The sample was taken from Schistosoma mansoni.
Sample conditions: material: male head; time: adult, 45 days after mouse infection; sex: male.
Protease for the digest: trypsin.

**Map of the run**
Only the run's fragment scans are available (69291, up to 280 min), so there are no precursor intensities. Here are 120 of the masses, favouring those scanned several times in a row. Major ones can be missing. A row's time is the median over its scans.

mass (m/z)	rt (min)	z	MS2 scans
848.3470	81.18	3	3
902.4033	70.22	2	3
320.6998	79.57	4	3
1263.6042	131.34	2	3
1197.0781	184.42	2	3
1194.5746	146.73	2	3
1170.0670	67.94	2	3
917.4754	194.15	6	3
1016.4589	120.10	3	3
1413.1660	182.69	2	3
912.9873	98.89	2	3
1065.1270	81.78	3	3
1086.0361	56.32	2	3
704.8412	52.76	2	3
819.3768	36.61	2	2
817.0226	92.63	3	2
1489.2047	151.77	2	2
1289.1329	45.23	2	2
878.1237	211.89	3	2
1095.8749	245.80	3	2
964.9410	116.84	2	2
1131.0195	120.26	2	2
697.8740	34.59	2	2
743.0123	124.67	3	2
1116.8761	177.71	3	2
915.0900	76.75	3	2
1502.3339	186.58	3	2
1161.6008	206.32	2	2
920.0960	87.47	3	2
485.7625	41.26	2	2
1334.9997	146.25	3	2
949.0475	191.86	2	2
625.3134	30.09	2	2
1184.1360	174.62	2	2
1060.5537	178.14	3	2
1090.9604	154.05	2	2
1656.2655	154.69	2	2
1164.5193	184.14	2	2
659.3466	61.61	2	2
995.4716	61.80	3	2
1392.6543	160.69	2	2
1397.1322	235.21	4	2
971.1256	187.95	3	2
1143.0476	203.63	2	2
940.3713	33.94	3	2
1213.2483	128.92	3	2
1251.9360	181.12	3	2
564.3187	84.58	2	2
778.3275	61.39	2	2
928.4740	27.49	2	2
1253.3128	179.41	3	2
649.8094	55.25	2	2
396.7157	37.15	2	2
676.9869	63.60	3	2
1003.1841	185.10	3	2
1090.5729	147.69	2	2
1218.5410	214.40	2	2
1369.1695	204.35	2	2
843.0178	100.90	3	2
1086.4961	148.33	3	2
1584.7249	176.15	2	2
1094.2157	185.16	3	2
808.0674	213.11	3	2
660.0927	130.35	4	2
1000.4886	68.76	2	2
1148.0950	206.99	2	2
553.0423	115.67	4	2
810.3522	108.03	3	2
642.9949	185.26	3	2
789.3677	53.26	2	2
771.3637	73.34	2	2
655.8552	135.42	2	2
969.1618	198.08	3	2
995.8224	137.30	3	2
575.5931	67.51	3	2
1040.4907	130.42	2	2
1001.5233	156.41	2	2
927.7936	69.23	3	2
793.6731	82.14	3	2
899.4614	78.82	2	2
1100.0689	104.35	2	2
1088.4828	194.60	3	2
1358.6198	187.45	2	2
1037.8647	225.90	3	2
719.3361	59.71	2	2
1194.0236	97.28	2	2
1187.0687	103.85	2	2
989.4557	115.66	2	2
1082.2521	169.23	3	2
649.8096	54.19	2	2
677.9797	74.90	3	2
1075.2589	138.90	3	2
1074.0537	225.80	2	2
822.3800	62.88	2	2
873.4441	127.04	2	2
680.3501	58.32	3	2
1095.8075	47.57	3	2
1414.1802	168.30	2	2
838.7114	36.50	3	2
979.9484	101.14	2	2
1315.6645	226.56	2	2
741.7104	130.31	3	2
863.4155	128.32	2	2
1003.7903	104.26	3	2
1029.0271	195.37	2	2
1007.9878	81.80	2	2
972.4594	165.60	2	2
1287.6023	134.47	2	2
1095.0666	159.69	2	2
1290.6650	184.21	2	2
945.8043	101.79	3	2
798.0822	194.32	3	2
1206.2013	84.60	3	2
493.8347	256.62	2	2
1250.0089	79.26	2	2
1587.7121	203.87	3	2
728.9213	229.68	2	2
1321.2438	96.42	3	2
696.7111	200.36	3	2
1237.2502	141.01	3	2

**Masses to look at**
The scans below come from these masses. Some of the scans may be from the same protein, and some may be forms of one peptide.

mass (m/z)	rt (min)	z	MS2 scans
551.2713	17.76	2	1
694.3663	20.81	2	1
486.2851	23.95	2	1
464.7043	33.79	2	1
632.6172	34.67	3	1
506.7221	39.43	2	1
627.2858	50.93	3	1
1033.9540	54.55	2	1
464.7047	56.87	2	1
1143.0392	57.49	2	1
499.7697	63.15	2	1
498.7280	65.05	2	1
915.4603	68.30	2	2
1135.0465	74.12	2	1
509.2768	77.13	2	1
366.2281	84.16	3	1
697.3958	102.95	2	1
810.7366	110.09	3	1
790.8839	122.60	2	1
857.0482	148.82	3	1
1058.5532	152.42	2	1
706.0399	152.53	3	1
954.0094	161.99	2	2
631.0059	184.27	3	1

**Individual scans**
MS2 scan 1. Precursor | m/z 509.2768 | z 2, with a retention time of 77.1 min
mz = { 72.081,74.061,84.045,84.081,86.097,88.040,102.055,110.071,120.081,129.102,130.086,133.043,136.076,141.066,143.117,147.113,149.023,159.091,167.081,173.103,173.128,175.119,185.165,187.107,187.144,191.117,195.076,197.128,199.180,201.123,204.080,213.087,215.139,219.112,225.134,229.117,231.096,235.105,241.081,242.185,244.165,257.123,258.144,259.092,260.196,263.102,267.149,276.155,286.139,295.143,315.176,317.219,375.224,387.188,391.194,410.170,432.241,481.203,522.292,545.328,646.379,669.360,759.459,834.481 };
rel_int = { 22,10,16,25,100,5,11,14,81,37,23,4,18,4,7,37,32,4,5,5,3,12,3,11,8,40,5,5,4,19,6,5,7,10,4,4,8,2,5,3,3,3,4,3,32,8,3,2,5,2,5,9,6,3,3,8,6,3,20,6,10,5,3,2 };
Identified fragments:
- imm(T), 74.061
- imm(E-H2O), 84.045
- imm(K-NH3), 84.081
- imm(L/I), 86.097
- imm(D), 88.040
- a1, 102.055
- y1-H2O, 129.102
- y1-NH3, 130.086
- y1, 147.113
- a2, 231.096
- b2-H2O, 241.081
- y2-H2O, 242.185
- b2, 259.092
- y2, 260.196
- LDG internal, 286.139
- y6-NH3 2+, 315.176
- y3, 317.219
- TLDG internal, 387.188
- y4, 432.241
- y5, 545.328
- y6, 646.379
- y7, 759.459
Candidates:
- EELTLDGIK	confident, 99%
Protein: RNA helicase (G4LXB6)

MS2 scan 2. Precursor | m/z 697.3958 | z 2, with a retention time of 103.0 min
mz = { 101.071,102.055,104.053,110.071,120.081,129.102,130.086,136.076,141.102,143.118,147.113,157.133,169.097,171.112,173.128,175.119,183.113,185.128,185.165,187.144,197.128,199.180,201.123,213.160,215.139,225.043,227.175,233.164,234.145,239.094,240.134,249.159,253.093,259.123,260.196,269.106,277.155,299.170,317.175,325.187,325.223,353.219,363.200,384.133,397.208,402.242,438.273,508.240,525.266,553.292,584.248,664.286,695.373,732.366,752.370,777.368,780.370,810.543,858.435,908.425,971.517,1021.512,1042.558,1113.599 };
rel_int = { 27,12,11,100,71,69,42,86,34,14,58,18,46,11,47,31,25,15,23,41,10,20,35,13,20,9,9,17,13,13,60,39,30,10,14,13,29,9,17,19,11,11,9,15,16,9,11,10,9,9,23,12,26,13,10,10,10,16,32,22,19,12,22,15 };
Identified fragments:
- imm(Q), 101.071
- imm(M), 104.053
- imm(H), 110.071
- y1-H2O, 129.102
- y1-NH3, 130.086
- y1, 147.113
- a2, 173.128
- b2-H2O, 183.113
- b2, 201.123
- y2, 260.196
- PVQ internal, 325.187
- MHD internal, 384.133
- PVQI internal, 438.273
- b5, 584.248
- a7, 752.370
- b7, 780.370
- y7, 810.543
- b8, 908.425
- b9, 1021.512
Candidates:
- SIMHDPVQILIK	confident, 99%
Protein: RNA helicase (G4LXB6)

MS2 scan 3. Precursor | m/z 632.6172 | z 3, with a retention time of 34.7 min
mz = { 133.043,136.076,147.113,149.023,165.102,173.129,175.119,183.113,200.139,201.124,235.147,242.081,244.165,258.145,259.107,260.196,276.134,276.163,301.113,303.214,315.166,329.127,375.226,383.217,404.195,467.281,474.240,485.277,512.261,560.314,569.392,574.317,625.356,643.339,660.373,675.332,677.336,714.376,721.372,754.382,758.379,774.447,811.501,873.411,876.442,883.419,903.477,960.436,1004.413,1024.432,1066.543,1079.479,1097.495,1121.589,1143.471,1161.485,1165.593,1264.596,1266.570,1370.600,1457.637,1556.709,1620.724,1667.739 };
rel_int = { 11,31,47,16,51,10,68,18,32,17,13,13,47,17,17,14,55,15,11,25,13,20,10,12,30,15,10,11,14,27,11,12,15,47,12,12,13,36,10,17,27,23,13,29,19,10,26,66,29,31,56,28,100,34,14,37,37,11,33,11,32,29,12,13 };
Identified fragments:
- imm(C(cam)), 133.043
- y1, 175.119
- b2-NH3, 259.107
- b2, 276.134
- y2, 303.214
- y4, 560.314
- y5, 675.332
- y6-CH4SO, 758.379
- y8-CH4SO, 960.436
- y8, 1024.432
- y9-CH4SO, 1097.495
- y9-H2O, 1143.471
- y9, 1161.485
- y11-CH4SO, 1370.600
- y12-CH4SO, 1457.637
- y13-CH4SO, 1556.709
- y13, 1620.724
Candidates:
- FQVSC[+57.0215]IHSDM[+15.9949]DQEKR	confident, 99%
Protein: RNA helicase (G4LXB6)

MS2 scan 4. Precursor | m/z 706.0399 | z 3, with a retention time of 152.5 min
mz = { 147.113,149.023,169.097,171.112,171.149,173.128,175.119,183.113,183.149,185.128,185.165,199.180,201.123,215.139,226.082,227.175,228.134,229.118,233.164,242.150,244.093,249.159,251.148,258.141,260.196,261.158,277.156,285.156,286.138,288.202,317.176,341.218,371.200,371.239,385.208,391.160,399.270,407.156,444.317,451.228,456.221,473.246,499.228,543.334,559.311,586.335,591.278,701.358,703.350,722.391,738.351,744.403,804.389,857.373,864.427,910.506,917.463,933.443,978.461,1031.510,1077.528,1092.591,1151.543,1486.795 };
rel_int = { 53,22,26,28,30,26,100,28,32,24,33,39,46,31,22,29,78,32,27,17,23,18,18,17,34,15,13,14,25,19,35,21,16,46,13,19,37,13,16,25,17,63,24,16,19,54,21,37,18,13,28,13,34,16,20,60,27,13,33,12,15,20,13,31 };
Identified fragments:
- b2, 171.112
- y1, 175.119
- a3, 258.141
- y5-NH3 2+, 285.156
- b3, 286.138
- b4, 385.208
- y4-NH3, 456.221
- y4, 473.246
- y5, 586.335
- y6, 701.358
- y7, 864.427
- y8, 978.461
- y9, 1077.528
Candidates:
- GIDVQQVSLVVNYDLPSNR	confident, 99%
Protein: RNA helicase (G4LXB6)

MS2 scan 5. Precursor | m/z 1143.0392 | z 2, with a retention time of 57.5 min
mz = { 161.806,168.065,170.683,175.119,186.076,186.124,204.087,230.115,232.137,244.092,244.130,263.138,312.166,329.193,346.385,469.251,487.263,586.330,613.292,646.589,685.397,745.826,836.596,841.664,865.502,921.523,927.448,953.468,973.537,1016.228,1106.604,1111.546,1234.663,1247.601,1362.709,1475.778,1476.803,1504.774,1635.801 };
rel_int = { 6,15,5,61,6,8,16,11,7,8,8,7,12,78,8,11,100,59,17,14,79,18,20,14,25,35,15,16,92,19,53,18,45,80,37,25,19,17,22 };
Identified fragments:
- y1, 175.119
- y2, 232.137
- QD internal, 244.092
- y3-NH3, 312.166
- y3, 329.193
- y5-H2O, 469.251
- y5, 487.263
- y6, 586.330
- y7, 685.397
- y9, 921.523
- y17 2+, 927.448
- y11, 1106.604
- y12, 1234.663
- y13, 1362.709
Candidates:
- TSQDM[+15.9949]AC[+57.0215]LQQGQHVVVGTPGR	confident, 99%
Protein: RNA helicase (G4LXB6)

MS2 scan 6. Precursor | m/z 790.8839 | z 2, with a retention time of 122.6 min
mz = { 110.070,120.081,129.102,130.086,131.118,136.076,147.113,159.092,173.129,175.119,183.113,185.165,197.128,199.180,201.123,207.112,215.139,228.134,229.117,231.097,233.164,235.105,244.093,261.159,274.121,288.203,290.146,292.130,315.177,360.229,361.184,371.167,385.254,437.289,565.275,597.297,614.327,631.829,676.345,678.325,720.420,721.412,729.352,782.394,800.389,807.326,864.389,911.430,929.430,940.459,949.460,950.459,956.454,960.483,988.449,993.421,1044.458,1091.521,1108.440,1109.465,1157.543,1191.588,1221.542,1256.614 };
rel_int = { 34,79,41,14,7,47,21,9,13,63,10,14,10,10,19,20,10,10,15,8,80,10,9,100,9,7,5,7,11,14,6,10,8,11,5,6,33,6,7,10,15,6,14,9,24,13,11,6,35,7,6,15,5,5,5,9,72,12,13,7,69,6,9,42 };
Identified fragments:
- imm(F), 120.081
- y1, 175.119
- a2, 233.164
- b2, 261.159
- y2, 290.146
- b3, 360.229
- y5-CH4SO, 614.327
- y5, 678.325
- y6-CH4SO, 729.352
- y7-CH4SO, 800.389
- y7, 864.389
- y8-CH4SO, 929.430
- y9-CH4SO, 1044.458
- y10-CH4SO, 1157.543
- y10, 1221.542
- y11-CH4SO, 1256.614
Candidates:
- IFVLDEADQM[+15.9949]LDR	confident, 99%
Protein: RNA helicase (G4LXB6)

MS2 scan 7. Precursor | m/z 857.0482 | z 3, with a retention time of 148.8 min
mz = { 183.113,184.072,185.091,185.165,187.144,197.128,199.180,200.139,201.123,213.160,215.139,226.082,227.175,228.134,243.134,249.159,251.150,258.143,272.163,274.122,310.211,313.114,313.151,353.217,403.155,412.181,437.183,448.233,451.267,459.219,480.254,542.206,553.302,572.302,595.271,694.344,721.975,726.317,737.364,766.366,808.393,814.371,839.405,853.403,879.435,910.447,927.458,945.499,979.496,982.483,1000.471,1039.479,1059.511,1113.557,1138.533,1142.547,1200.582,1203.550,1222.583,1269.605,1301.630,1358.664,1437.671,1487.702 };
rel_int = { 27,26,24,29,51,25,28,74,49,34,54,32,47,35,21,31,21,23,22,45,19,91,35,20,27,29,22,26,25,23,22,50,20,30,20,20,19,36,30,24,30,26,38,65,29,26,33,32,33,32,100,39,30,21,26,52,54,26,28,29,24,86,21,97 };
Identified fragments:
- b2-H2O, 226.082
- y2-H2O, 258.143
- b3-H2O, 313.114
- b4-H2O, 412.181
- y4, 480.254
- b5-NH3, 542.206
- y5, 595.271
- y6, 694.344
- y9, 1059.511
- y10, 1222.583
- y12, 1437.671
Candidates:
- [+42.0106]-SNSVEDSEIETNYHEVVDGFEK	probable, 90%
Protein: RNA helicase (G4LXB6)

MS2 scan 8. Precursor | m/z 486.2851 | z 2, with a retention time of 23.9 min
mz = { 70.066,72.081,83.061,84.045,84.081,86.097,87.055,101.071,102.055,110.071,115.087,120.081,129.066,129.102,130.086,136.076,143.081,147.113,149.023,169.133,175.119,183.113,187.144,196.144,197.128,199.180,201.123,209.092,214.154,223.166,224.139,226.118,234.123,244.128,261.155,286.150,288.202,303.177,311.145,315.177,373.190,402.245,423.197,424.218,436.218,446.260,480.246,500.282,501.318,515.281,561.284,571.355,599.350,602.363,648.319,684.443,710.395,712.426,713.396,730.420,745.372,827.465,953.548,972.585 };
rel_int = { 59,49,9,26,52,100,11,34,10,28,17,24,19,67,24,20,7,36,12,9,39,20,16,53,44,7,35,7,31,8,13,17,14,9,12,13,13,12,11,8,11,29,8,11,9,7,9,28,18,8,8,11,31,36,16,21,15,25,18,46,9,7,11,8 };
Identified fragments:
- imm(V), 72.081
- imm(Q-NH3), 84.045
- imm(L/I), 86.097
- a1, 101.071
- y1, 175.119
- a2, 214.154
- b2-H2O, 224.139
- y2-NH3, 286.150
- y2, 303.177
- y3, 402.245
- y4, 501.318
- y5, 602.363
- y6-NH3, 713.396
- y6, 730.420
Candidates:
- QIQTVVQR	confident, 99%
Protein: RNA helicase (G4LXB6)

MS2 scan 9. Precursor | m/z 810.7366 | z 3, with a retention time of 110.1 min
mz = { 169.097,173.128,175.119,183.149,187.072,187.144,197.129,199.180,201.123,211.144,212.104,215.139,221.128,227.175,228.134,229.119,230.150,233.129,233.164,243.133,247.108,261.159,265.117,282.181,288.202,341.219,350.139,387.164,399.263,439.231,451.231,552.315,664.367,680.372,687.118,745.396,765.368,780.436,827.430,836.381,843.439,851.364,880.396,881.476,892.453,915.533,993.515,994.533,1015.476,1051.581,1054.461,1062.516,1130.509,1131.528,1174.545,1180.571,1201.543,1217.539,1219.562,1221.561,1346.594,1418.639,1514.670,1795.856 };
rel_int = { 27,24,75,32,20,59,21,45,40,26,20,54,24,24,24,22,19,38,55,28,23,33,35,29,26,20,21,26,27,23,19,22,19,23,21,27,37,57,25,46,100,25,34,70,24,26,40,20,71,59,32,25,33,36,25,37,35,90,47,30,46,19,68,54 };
Identified fragments:
- y1, 175.119
- a2, 233.164
- b2, 261.159
- PLA internal, 282.181
- y3, 439.231
- y4, 552.315
- y5, 680.372
- y6, 843.439
- b9, 915.533
- y8, 1015.476
- y9, 1130.509
- y10, 1217.539
- y11, 1346.594
- y13, 1514.670
- y16, 1795.856
Candidates:
- IFGSTKPLAPAESDGDYQLTYR with an M+1 precursor	confident, 99%
Protein: UPF0183 protein C16orf70 homolog (A0A5K4FC62)

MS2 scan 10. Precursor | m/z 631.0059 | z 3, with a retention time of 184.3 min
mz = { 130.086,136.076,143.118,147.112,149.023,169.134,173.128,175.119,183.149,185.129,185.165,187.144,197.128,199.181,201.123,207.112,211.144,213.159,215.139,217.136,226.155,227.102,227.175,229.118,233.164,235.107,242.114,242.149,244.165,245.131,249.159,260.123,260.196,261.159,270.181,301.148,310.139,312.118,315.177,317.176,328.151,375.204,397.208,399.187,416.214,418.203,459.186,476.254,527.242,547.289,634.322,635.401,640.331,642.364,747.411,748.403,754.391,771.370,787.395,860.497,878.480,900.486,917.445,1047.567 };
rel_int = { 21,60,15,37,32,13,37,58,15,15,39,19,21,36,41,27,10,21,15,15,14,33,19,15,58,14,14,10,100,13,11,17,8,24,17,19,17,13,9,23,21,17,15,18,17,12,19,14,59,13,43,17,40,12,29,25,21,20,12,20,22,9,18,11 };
Identified fragments:
- y1-NH3, 130.086
- y1, 147.112
- y2-H2O, 226.155
- a2, 233.164
- SAT-H2O internal, 242.114
- y2, 244.165
- SAT internal, 260.123
- b2, 261.159
- TAQ internal, 301.148
- PET-H2O internal, 310.139
- PET internal, 328.151
- y3, 375.204
- PETA internal, 399.187
- y4, 476.254
- PETAQ internal, 527.242
- y5, 547.289
- y6, 634.322
- PETAQI internal, 640.331
- y7, 747.411
- b7, 787.395
- y8, 860.497
- b8, 900.486
Candidates:
- FLPETAQIMLLSATMPK	confident, 99%
Protein: RNA helicase (G4LXB6)

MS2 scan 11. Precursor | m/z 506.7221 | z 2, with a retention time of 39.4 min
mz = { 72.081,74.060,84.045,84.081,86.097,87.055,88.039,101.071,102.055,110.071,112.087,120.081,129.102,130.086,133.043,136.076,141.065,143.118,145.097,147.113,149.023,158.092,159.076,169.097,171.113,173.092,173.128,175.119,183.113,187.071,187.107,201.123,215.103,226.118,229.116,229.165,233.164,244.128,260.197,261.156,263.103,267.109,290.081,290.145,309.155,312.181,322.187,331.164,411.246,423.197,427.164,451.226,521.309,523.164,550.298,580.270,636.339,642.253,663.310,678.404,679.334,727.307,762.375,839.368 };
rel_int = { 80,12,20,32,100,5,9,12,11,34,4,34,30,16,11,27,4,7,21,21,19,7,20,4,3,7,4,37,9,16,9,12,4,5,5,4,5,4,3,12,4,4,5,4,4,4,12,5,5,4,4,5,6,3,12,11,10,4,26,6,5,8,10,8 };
Identified fragments:
- imm(V), 72.081
- imm(E-H2O), 84.045
- a1, 88.039
- imm(E), 102.055
- imm(R-NH3), 112.087
- imm(F), 120.081
- y1-NH3, 158.092
- a2, 159.076
- y1, 175.119
- b2, 187.071
- y2, 322.187
- y3, 451.226
- y4, 580.270
- y5-CH4SO, 663.310
- y5, 727.307
- y6-CH4SO, 762.375
Candidates:
- DAVM[+15.9949]EEFR	confident, 99%
Protein: RNA helicase (G4LXB6)

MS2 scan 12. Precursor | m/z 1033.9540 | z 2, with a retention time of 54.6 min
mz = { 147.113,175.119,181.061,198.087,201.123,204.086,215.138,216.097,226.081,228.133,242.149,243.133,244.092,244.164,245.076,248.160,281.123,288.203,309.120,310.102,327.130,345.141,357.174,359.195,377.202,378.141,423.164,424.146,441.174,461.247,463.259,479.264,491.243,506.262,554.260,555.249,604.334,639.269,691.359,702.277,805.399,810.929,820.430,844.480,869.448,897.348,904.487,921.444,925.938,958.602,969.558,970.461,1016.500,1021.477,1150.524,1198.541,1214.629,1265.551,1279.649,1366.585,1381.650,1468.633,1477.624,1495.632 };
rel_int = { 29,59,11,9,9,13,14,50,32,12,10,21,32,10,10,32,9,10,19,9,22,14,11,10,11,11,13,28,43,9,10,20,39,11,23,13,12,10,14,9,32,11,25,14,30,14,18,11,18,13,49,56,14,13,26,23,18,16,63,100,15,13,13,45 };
Identified fragments:
- y1, 147.113
- SL internal, 201.123
- IE-CO internal, 215.138
- a2, 216.097
- b2-H2O, 226.081
- NI internal, 228.133
- IE internal, 243.133
- b2, 244.092
- DE internal, 245.076
- y2, 248.160
- b3-H2O, 327.130
- b3, 345.141
- NIE internal, 357.174
- y3-H2O, 359.195
- y3, 377.202
- b4-H2O, 441.174
- y4, 491.243
- b5-H2O, 554.260
- b5-NH3, 555.249
- y5, 604.334
- y6, 691.359
- y7, 805.399
- y9, 1021.477
- y10, 1150.524
- y11, 1265.551
- y12, 1366.585
- y13-H2O, 1477.624
- y13, 1495.632
Candidates:
- ENTNIETDETDNSLNETK	confident, 99%
Protein: UPF0183 protein C16orf70 homolog (A0A5K4FC62)

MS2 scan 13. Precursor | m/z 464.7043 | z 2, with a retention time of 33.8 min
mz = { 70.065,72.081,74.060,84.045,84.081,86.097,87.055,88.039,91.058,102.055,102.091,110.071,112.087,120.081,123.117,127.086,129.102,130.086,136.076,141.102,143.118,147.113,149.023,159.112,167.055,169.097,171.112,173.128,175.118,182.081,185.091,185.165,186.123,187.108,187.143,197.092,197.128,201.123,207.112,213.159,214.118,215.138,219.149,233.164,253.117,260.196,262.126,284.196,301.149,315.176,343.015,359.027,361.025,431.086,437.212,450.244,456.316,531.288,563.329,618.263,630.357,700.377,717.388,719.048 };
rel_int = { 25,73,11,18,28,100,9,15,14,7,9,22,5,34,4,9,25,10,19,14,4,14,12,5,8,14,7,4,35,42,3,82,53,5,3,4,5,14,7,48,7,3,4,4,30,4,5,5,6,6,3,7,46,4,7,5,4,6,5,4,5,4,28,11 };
Identified fragments:
- imm(V), 72.081
- imm(N), 87.055
- imm(D), 88.039
- imm(R-NH3), 112.087
- imm(F), 120.081
- y1, 175.118
- a2, 219.149
- y5-CH4SO, 618.263
Candidates:
- VFDMM[+15.9949]NR	unlikely, 35%
- VFDM[+15.9949]MNR	unlikely, 25%
Positional isomers that this scan does not fully resolve.
Protein: RNA helicase (G4LXB6), if the peptide is right

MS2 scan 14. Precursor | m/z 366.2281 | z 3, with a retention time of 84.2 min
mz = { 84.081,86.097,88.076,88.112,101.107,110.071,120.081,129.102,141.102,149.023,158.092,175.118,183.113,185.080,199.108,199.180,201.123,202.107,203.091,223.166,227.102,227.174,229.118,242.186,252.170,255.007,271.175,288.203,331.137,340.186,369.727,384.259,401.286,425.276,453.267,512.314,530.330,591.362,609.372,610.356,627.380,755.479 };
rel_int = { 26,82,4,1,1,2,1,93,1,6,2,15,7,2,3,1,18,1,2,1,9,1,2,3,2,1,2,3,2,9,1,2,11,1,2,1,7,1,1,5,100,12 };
Identified fragments:
- imm(K-NH3), 84.081
- imm(L/I), 86.097
- imm(K), 101.107
- y1-NH3, 158.092
- y1, 175.118
- PE-CO internal, 199.108
- LL-CO internal, 199.180
- a2, 201.123
- PE internal, 227.102
- LL internal, 227.174
- b2, 229.118
- LK internal, 242.186
- y2-NH3, 271.175
- y2, 288.203
- b6-NH3 2+, 340.186
- y6-NH3 2+, 369.727
- y3-NH3, 384.259
- y3, 401.286
- b4-NH3, 453.267
- y4-H2O, 512.314
- y4, 530.330
- y5-H2O, 609.372
- y5-NH3, 610.356
- y5, 627.380
- y6, 755.479
Candidates:
- LDLKPELLR	confident, 99%
Protein: RNA helicase (G4LXB6)

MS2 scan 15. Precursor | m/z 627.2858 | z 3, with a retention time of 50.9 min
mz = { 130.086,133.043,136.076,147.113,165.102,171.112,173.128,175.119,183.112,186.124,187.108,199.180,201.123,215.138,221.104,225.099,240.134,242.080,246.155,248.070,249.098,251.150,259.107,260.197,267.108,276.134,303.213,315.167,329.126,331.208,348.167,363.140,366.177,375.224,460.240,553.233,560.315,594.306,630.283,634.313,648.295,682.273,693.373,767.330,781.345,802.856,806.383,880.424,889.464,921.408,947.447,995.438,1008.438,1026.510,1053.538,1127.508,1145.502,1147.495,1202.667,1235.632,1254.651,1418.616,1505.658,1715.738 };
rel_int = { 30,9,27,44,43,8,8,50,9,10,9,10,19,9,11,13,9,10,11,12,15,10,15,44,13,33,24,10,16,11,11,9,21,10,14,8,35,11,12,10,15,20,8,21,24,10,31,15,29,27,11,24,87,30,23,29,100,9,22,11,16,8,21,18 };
Relative to scan 3, this peptide measures about 15.99 Da lighter. Shared peaks include that scan's b2, y1, y2 and y4. Shifted by that mass: scan 3's y8 to 1008.438, y9 to 1145.502.
Identified fragments:
- imm(C(cam)), 133.043
- y1, 175.119
- b2-NH3, 259.107
- b2, 276.134
- y2, 303.213
- QVS internal, 315.167
- y4, 560.315
- y13 2+, 802.856
- y6, 806.383
- y7, 921.408
- y8, 1008.438
- y9, 1145.502
- y11, 1418.616
- y12, 1505.658
- y14-NH3, 1715.738
Candidates:
- FQVSC[+57.0215]IHSDMDQEKR	confident, 99%
Protein: RNA helicase (G4LXB6)

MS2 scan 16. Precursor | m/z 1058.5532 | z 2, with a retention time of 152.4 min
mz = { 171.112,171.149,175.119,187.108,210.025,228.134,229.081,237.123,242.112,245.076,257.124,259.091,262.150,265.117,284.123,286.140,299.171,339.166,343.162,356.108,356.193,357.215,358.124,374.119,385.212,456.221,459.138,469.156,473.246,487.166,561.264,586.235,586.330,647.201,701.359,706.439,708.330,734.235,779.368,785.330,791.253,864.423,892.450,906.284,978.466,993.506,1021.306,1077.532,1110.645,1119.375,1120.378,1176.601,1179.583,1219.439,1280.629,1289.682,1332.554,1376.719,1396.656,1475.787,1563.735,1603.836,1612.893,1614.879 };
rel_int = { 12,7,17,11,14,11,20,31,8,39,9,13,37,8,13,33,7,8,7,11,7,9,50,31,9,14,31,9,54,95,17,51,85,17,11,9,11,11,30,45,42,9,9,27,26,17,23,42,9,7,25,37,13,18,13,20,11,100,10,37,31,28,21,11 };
Same neutral mass as scan 4, at another charge and at about the same time. Recurring here: that scan's b4, y1, y4, y5, y6, y7, y8 and y9.
Identified fragments:
- b2, 171.112
- y1, 175.119
- b3, 286.140
- DVQ internal, 343.162
- VQQ internal, 356.193
- a4, 357.215
- b4, 385.212
- y4-NH3, 456.221
- y4, 473.246
- y5, 586.330
- y6, 701.359
- y7, 864.423
- y8, 978.466
- y9, 1077.532
- y10, 1176.601
- y11, 1289.682
- y12, 1376.719
- y13, 1475.787
- y14, 1603.836
Candidates:
- GIDVQQVSLVVNYDLPSNR	confident, 99%
Protein: RNA helicase (G4LXB6)

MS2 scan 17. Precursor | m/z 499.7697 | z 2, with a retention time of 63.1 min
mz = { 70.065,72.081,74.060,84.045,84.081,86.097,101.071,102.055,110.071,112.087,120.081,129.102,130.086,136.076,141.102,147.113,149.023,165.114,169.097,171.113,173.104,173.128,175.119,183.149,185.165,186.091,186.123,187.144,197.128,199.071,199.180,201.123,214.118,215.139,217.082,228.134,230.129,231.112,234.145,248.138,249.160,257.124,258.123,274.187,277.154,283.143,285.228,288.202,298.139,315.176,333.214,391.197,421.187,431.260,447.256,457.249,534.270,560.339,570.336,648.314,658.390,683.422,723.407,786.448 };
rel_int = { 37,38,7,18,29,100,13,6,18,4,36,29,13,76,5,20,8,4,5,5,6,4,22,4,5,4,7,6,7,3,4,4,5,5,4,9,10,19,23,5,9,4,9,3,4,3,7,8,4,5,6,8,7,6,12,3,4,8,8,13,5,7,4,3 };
Identified fragments:
- imm(V), 72.081
- imm(Q-NH3), 84.045
- imm(K-NH3), 84.081
- imm(L/I), 86.097
- a1, 101.071
- imm(F), 120.081
- y1-H2O, 129.102
- y1-NH3, 130.086
- imm(Y), 136.076
- y1, 147.113
- NV-CO internal, 186.123
- NV internal, 214.118
- IN internal, 228.134
- y2, 234.145
- a2, 248.138
- YI-CO internal, 249.160
- b2-H2O, 258.123
- YI internal, 277.154
- y3, 333.214
- YIN internal, 391.197
- b3-H2O, 421.187
- y4, 447.256
- b4-H2O, 534.270
- y5, 560.339
- b5-H2O, 648.314
- y6, 723.407
Candidates:
- QFYINVSK	confident, 99%
Protein: RNA helicase (G4LXB6)

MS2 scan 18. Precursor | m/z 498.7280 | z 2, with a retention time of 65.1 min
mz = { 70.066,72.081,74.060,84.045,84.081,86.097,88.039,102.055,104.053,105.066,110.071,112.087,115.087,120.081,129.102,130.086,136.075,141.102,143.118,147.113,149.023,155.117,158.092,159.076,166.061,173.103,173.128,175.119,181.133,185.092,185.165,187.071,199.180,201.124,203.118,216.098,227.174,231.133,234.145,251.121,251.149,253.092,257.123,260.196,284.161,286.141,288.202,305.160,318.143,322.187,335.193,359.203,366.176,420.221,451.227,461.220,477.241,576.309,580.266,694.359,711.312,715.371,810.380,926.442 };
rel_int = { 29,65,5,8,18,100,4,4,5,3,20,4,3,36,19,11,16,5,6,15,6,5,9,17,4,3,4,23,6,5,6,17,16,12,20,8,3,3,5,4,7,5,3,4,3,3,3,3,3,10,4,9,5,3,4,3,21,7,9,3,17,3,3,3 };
Relative to scan 11, the neutral mass is about 15.99 Da lighter. The peaks in common include that scan's b2, y1, y2, y3 and y4. Moved by the same mass: that scan's y5 to 711.312.
Identified fragments:
- imm(V), 72.081
- imm(E-H2O), 84.045
- a1, 88.039
- imm(E), 102.055
- imm(M), 104.053
- imm(R-NH3), 112.087
- imm(F), 120.081
- y1-NH3, 158.092
- a2, 159.076
- y1, 175.119
- b2, 187.071
- b3, 286.141
- y2-NH3, 305.160
- y2, 322.187
- y3, 451.227
- y4, 580.266
- y5, 711.312
- y6, 810.380
Candidates:
- DAVMEEFR	confident, 99%
Protein: RNA helicase (G4LXB6)

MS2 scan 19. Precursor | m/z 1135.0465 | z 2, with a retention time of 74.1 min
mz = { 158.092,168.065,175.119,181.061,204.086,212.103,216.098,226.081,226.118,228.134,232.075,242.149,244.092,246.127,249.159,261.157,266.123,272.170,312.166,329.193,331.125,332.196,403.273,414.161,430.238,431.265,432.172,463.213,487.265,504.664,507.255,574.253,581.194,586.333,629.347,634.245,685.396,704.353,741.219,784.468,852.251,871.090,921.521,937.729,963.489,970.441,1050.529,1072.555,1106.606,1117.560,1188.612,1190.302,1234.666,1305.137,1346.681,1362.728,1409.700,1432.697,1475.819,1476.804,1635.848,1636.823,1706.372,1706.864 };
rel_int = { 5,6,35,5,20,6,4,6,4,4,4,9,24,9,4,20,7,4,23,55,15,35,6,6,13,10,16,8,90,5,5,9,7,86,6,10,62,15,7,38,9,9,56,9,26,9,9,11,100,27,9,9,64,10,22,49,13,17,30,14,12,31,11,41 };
Relative to scan 5, this peptide measures about 15.99 Da lighter. The peaks in common include scan 5's y3, y5, y6, y7, y9, y11, y12 and y13.
Identified fragments:
- y1-NH3, 158.092
- y1, 175.119
- SQ internal, 216.098
- AC[+57.0215] internal, 232.075
- LQ internal, 242.149
- QD internal, 244.092
- QH internal, 266.123
- y3-NH3, 312.166
- y3, 329.193
- SQD internal, 331.125
- b4-H2O, 414.161
- y4, 430.238
- b4, 432.172
- y5, 487.265
- y6, 586.333
- b6, 634.245
- y7, 685.396
- y8, 784.468
- y9, 921.521
- y11, 1106.606
- y12, 1234.666
- y13, 1362.728
- y14, 1475.819
- y15, 1635.848
- y16, 1706.864
Candidates:
- TSQDMAC[+57.0215]LQQGQHVVVGTPGR	confident, 99%
Protein: RNA helicase (G4LXB6)

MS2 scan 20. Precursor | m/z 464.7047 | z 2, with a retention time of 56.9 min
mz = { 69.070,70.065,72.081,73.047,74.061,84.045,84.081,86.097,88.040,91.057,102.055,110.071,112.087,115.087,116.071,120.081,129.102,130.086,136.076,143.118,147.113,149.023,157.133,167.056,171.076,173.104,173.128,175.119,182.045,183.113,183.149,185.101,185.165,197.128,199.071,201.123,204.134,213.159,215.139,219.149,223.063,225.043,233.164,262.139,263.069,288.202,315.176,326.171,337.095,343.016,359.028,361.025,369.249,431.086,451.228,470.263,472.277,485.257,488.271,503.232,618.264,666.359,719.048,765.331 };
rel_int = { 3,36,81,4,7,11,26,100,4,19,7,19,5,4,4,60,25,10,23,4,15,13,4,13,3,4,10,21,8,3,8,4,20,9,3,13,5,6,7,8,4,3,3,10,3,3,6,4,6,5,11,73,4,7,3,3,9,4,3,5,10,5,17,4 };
Identified fragments:
- imm(V), 72.081
- imm(D), 88.040
- imm(R-NH3), 112.087
- imm(F), 120.081
- y1, 175.119
- a2, 219.149
- y5-CH4SO, 618.264
- y6-CH4SO, 765.331
Candidates:
- VFDMM[+15.9949]NR	unlikely, 35%
- VFDM[+15.9949]MNR	unlikely, 25%
Positional isomers that this scan does not fully resolve.
Protein: RNA helicase (G4LXB6), if the peptide is right

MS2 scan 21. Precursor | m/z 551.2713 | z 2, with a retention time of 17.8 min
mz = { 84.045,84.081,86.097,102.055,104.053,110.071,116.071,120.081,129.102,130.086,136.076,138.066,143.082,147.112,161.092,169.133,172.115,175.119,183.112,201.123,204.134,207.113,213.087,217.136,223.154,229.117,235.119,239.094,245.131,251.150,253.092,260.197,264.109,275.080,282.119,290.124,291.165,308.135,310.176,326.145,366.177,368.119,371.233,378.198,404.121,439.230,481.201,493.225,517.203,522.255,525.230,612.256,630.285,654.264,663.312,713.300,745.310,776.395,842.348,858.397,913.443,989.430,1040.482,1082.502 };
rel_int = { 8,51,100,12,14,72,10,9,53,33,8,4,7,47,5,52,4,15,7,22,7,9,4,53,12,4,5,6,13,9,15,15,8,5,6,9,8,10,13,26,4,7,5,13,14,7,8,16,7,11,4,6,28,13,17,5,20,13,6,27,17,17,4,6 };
Identified fragments:
- imm(E-H2O), 84.045
- imm(K-NH3), 84.081
- imm(L/I), 86.097
- imm(E), 102.055
- imm(H), 110.071
- y1-H2O, 129.102
- y1-NH3, 130.086
- y1, 147.112
- a2, 161.092
- y2, 260.197
- b3-H2O, 308.135
- b3, 326.145
- C[+57.0215]NE internal, 404.121
- b4, 439.230
- IC[+57.0215]NE internal, 517.203
- y5, 663.312
- b6, 713.300
- y6, 776.395
- b7, 842.348
Candidates:
- STHIC[+57.0215]NELK	confident, 99%
Protein: RNA helicase (G4LXB6)

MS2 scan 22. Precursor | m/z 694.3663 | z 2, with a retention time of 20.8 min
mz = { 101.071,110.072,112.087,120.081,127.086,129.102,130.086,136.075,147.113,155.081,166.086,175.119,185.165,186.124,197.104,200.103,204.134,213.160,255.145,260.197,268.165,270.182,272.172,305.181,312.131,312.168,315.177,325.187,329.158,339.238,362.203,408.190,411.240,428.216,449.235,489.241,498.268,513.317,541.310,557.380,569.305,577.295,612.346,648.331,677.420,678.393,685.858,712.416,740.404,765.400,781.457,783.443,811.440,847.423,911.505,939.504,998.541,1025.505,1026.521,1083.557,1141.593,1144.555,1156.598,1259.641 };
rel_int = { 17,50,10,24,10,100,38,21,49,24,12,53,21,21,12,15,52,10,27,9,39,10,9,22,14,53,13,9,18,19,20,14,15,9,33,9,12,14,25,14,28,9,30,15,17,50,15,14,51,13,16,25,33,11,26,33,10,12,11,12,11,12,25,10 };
Identified fragments:
- imm(Q), 101.071
- imm(R-NH3), 112.087
- y1-H2O, 129.102
- y1-NH3, 130.086
- y1, 147.113
- y2-H2O, 186.124
- b2-NH3, 197.104
- y2, 204.134
- y3, 305.181
- b3-NH3, 312.131
- b3, 329.158
- y4, 362.203
- y5, 449.235
- a5, 513.317
- b5, 541.310
- y6, 577.295
- b6, 612.346
- y7, 648.331
- p-NH3 2+, 685.858
- b7, 740.404
- a8, 783.443
- b8, 811.440
- y9, 847.423
- a9, 911.505
- b9, 939.504
- b11, 1083.557
- y12-H2O, 1156.598
Candidates:
- GRDVIAQAQSGTGK	confident, 99%
Protein: RNA helicase (G4LXB6)

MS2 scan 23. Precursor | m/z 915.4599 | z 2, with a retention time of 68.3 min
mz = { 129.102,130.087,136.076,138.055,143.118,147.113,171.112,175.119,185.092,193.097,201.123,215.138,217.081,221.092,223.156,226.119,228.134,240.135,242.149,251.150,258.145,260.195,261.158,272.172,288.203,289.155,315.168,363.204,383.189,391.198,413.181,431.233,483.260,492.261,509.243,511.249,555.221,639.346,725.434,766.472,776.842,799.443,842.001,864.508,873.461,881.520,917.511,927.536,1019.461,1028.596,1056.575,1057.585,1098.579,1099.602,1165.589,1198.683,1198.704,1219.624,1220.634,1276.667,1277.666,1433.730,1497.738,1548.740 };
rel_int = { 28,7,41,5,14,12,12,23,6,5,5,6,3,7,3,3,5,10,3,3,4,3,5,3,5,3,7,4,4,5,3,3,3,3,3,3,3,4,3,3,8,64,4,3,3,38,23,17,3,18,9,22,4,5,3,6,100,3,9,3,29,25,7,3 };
Identified fragments:
- imm(Y), 136.076
- a2, 143.118
- b2, 171.112
- y1, 175.119
- a4, 363.204
- b4, 391.198
- y3, 431.233
- y7, 799.443
- y8, 927.536
- y9, 1056.575
- y10, 1219.624
- y11, 1276.667
Candidates:
- GIYGYGYEKPSAIQQR	confident, 98%
Protein: RNA helicase (G4LXB6)

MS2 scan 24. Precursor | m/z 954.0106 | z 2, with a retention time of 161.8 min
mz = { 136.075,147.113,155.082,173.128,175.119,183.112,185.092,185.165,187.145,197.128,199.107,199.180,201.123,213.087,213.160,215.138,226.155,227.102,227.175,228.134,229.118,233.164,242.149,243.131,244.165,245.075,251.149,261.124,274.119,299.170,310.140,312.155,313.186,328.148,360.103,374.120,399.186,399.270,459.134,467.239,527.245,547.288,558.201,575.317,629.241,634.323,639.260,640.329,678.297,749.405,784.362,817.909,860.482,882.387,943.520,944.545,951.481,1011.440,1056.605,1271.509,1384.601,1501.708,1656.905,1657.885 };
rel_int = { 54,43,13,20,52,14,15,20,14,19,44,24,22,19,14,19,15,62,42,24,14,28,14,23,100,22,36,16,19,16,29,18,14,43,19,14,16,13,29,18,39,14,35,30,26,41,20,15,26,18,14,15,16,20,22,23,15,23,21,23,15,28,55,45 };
Relative to scan 10, the neutral mass is about 16.01 Da heavier. The peaks in common include scan 10's y1, y2, y5, y6 and y8.
Identified fragments:
- y1, 147.113
- y2-H2O, 226.155
- a2, 233.164
- y2, 244.165
- y5, 547.288
- y6, 634.323
- y8, 860.482
- y9-CH4SO, 943.520
- y10-CH4SO, 1056.605
Candidates:
- FLPETAQIM[+15.9949]LLSATMPK	probable, 90%
Protein: RNA helicase (G4LXB6)

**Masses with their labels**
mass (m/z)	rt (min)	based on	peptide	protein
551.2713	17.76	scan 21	STHIC[+57.0215]NELK	RNA helicase (G4LXB6)
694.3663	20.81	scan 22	GRDVIAQAQSGTGK	RNA helicase (G4LXB6)
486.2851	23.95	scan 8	QIQTVVQR	RNA helicase (G4LXB6)
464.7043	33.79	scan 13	VFDMM[+15.9949]NR (only a guess)	RNA helicase (G4LXB6), if the peptide is right
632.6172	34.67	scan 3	FQVSC[+57.0215]IHSDM[+15.9949]DQEKR	RNA helicase (G4LXB6)
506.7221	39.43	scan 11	DAVM[+15.9949]EEFR	RNA helicase (G4LXB6)
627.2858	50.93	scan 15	FQVSC[+57.0215]IHSDMDQEKR	RNA helicase (G4LXB6)
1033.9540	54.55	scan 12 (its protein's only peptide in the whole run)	ENTNIETDETDNSLNETK	UPF0183 protein C16orf70 homolog (A0A5K4FC62) (rests on one peptide)
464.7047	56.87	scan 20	VFDMM[+15.9949]NR (only a guess)	RNA helicase (G4LXB6), if the peptide is right
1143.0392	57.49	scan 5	TSQDM[+15.9949]AC[+57.0215]LQQGQHVVVGTPGR	RNA helicase (G4LXB6)
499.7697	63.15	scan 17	QFYINVSK	RNA helicase (G4LXB6)
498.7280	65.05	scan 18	DAVMEEFR	RNA helicase (G4LXB6)
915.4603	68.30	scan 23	GIYGYGYEKPSAIQQR	RNA helicase (G4LXB6)
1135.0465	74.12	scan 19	TSQDMAC[+57.0215]LQQGQHVVVGTPGR	RNA helicase (G4LXB6)
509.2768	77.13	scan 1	EELTLDGIK	RNA helicase (G4LXB6)
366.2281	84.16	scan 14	LDLKPELLR	RNA helicase (G4LXB6)
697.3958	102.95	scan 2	SIMHDPVQILIK	RNA helicase (G4LXB6)
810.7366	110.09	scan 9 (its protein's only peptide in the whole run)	IFGSTKPLAPAESDGDYQLTYR with an M+1 precursor	UPF0183 protein C16orf70 homolog (A0A5K4FC62) (rests on one peptide)
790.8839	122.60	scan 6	IFVLDEADQM[+15.9949]LDR	RNA helicase (G4LXB6)
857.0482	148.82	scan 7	[+42.0106]-SNSVEDSEIETNYHEVVDGFEK	RNA helicase (G4LXB6)
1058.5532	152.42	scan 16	GIDVQQVSLVVNYDLPSNR	RNA helicase (G4LXB6)
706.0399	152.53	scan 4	GIDVQQVSLVVNYDLPSNR	RNA helicase (G4LXB6)
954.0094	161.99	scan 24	FLPETAQIM[+15.9949]LLSATMPK	RNA helicase (G4LXB6)
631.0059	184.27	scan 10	FLPETAQIMLLSATMPK	RNA helicase (G4LXB6)

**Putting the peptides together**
- Scans 1, 2, 3, 4, 5, 6, 7, 8, 10, 11, 14, 15, 16, 17, 18, 19, 21, 22, 23 and 24: 15 peptides of RNA helicase (G4LXB6). These scans cover residues 2-48, 56-69, 102-109, 127-147, 164-176, 188-204, 212-223, 225-241, 271-279, 283-305 and 321-339 of its 392 residues. Scans 13 and 20 may belong here too.
- Scans 9 and 12: 2 peptides of UPF0183 protein C16orf70 homolog (A0A5K4FC62). These scans cover residues 7-28 and 225-242 of its 316 residues.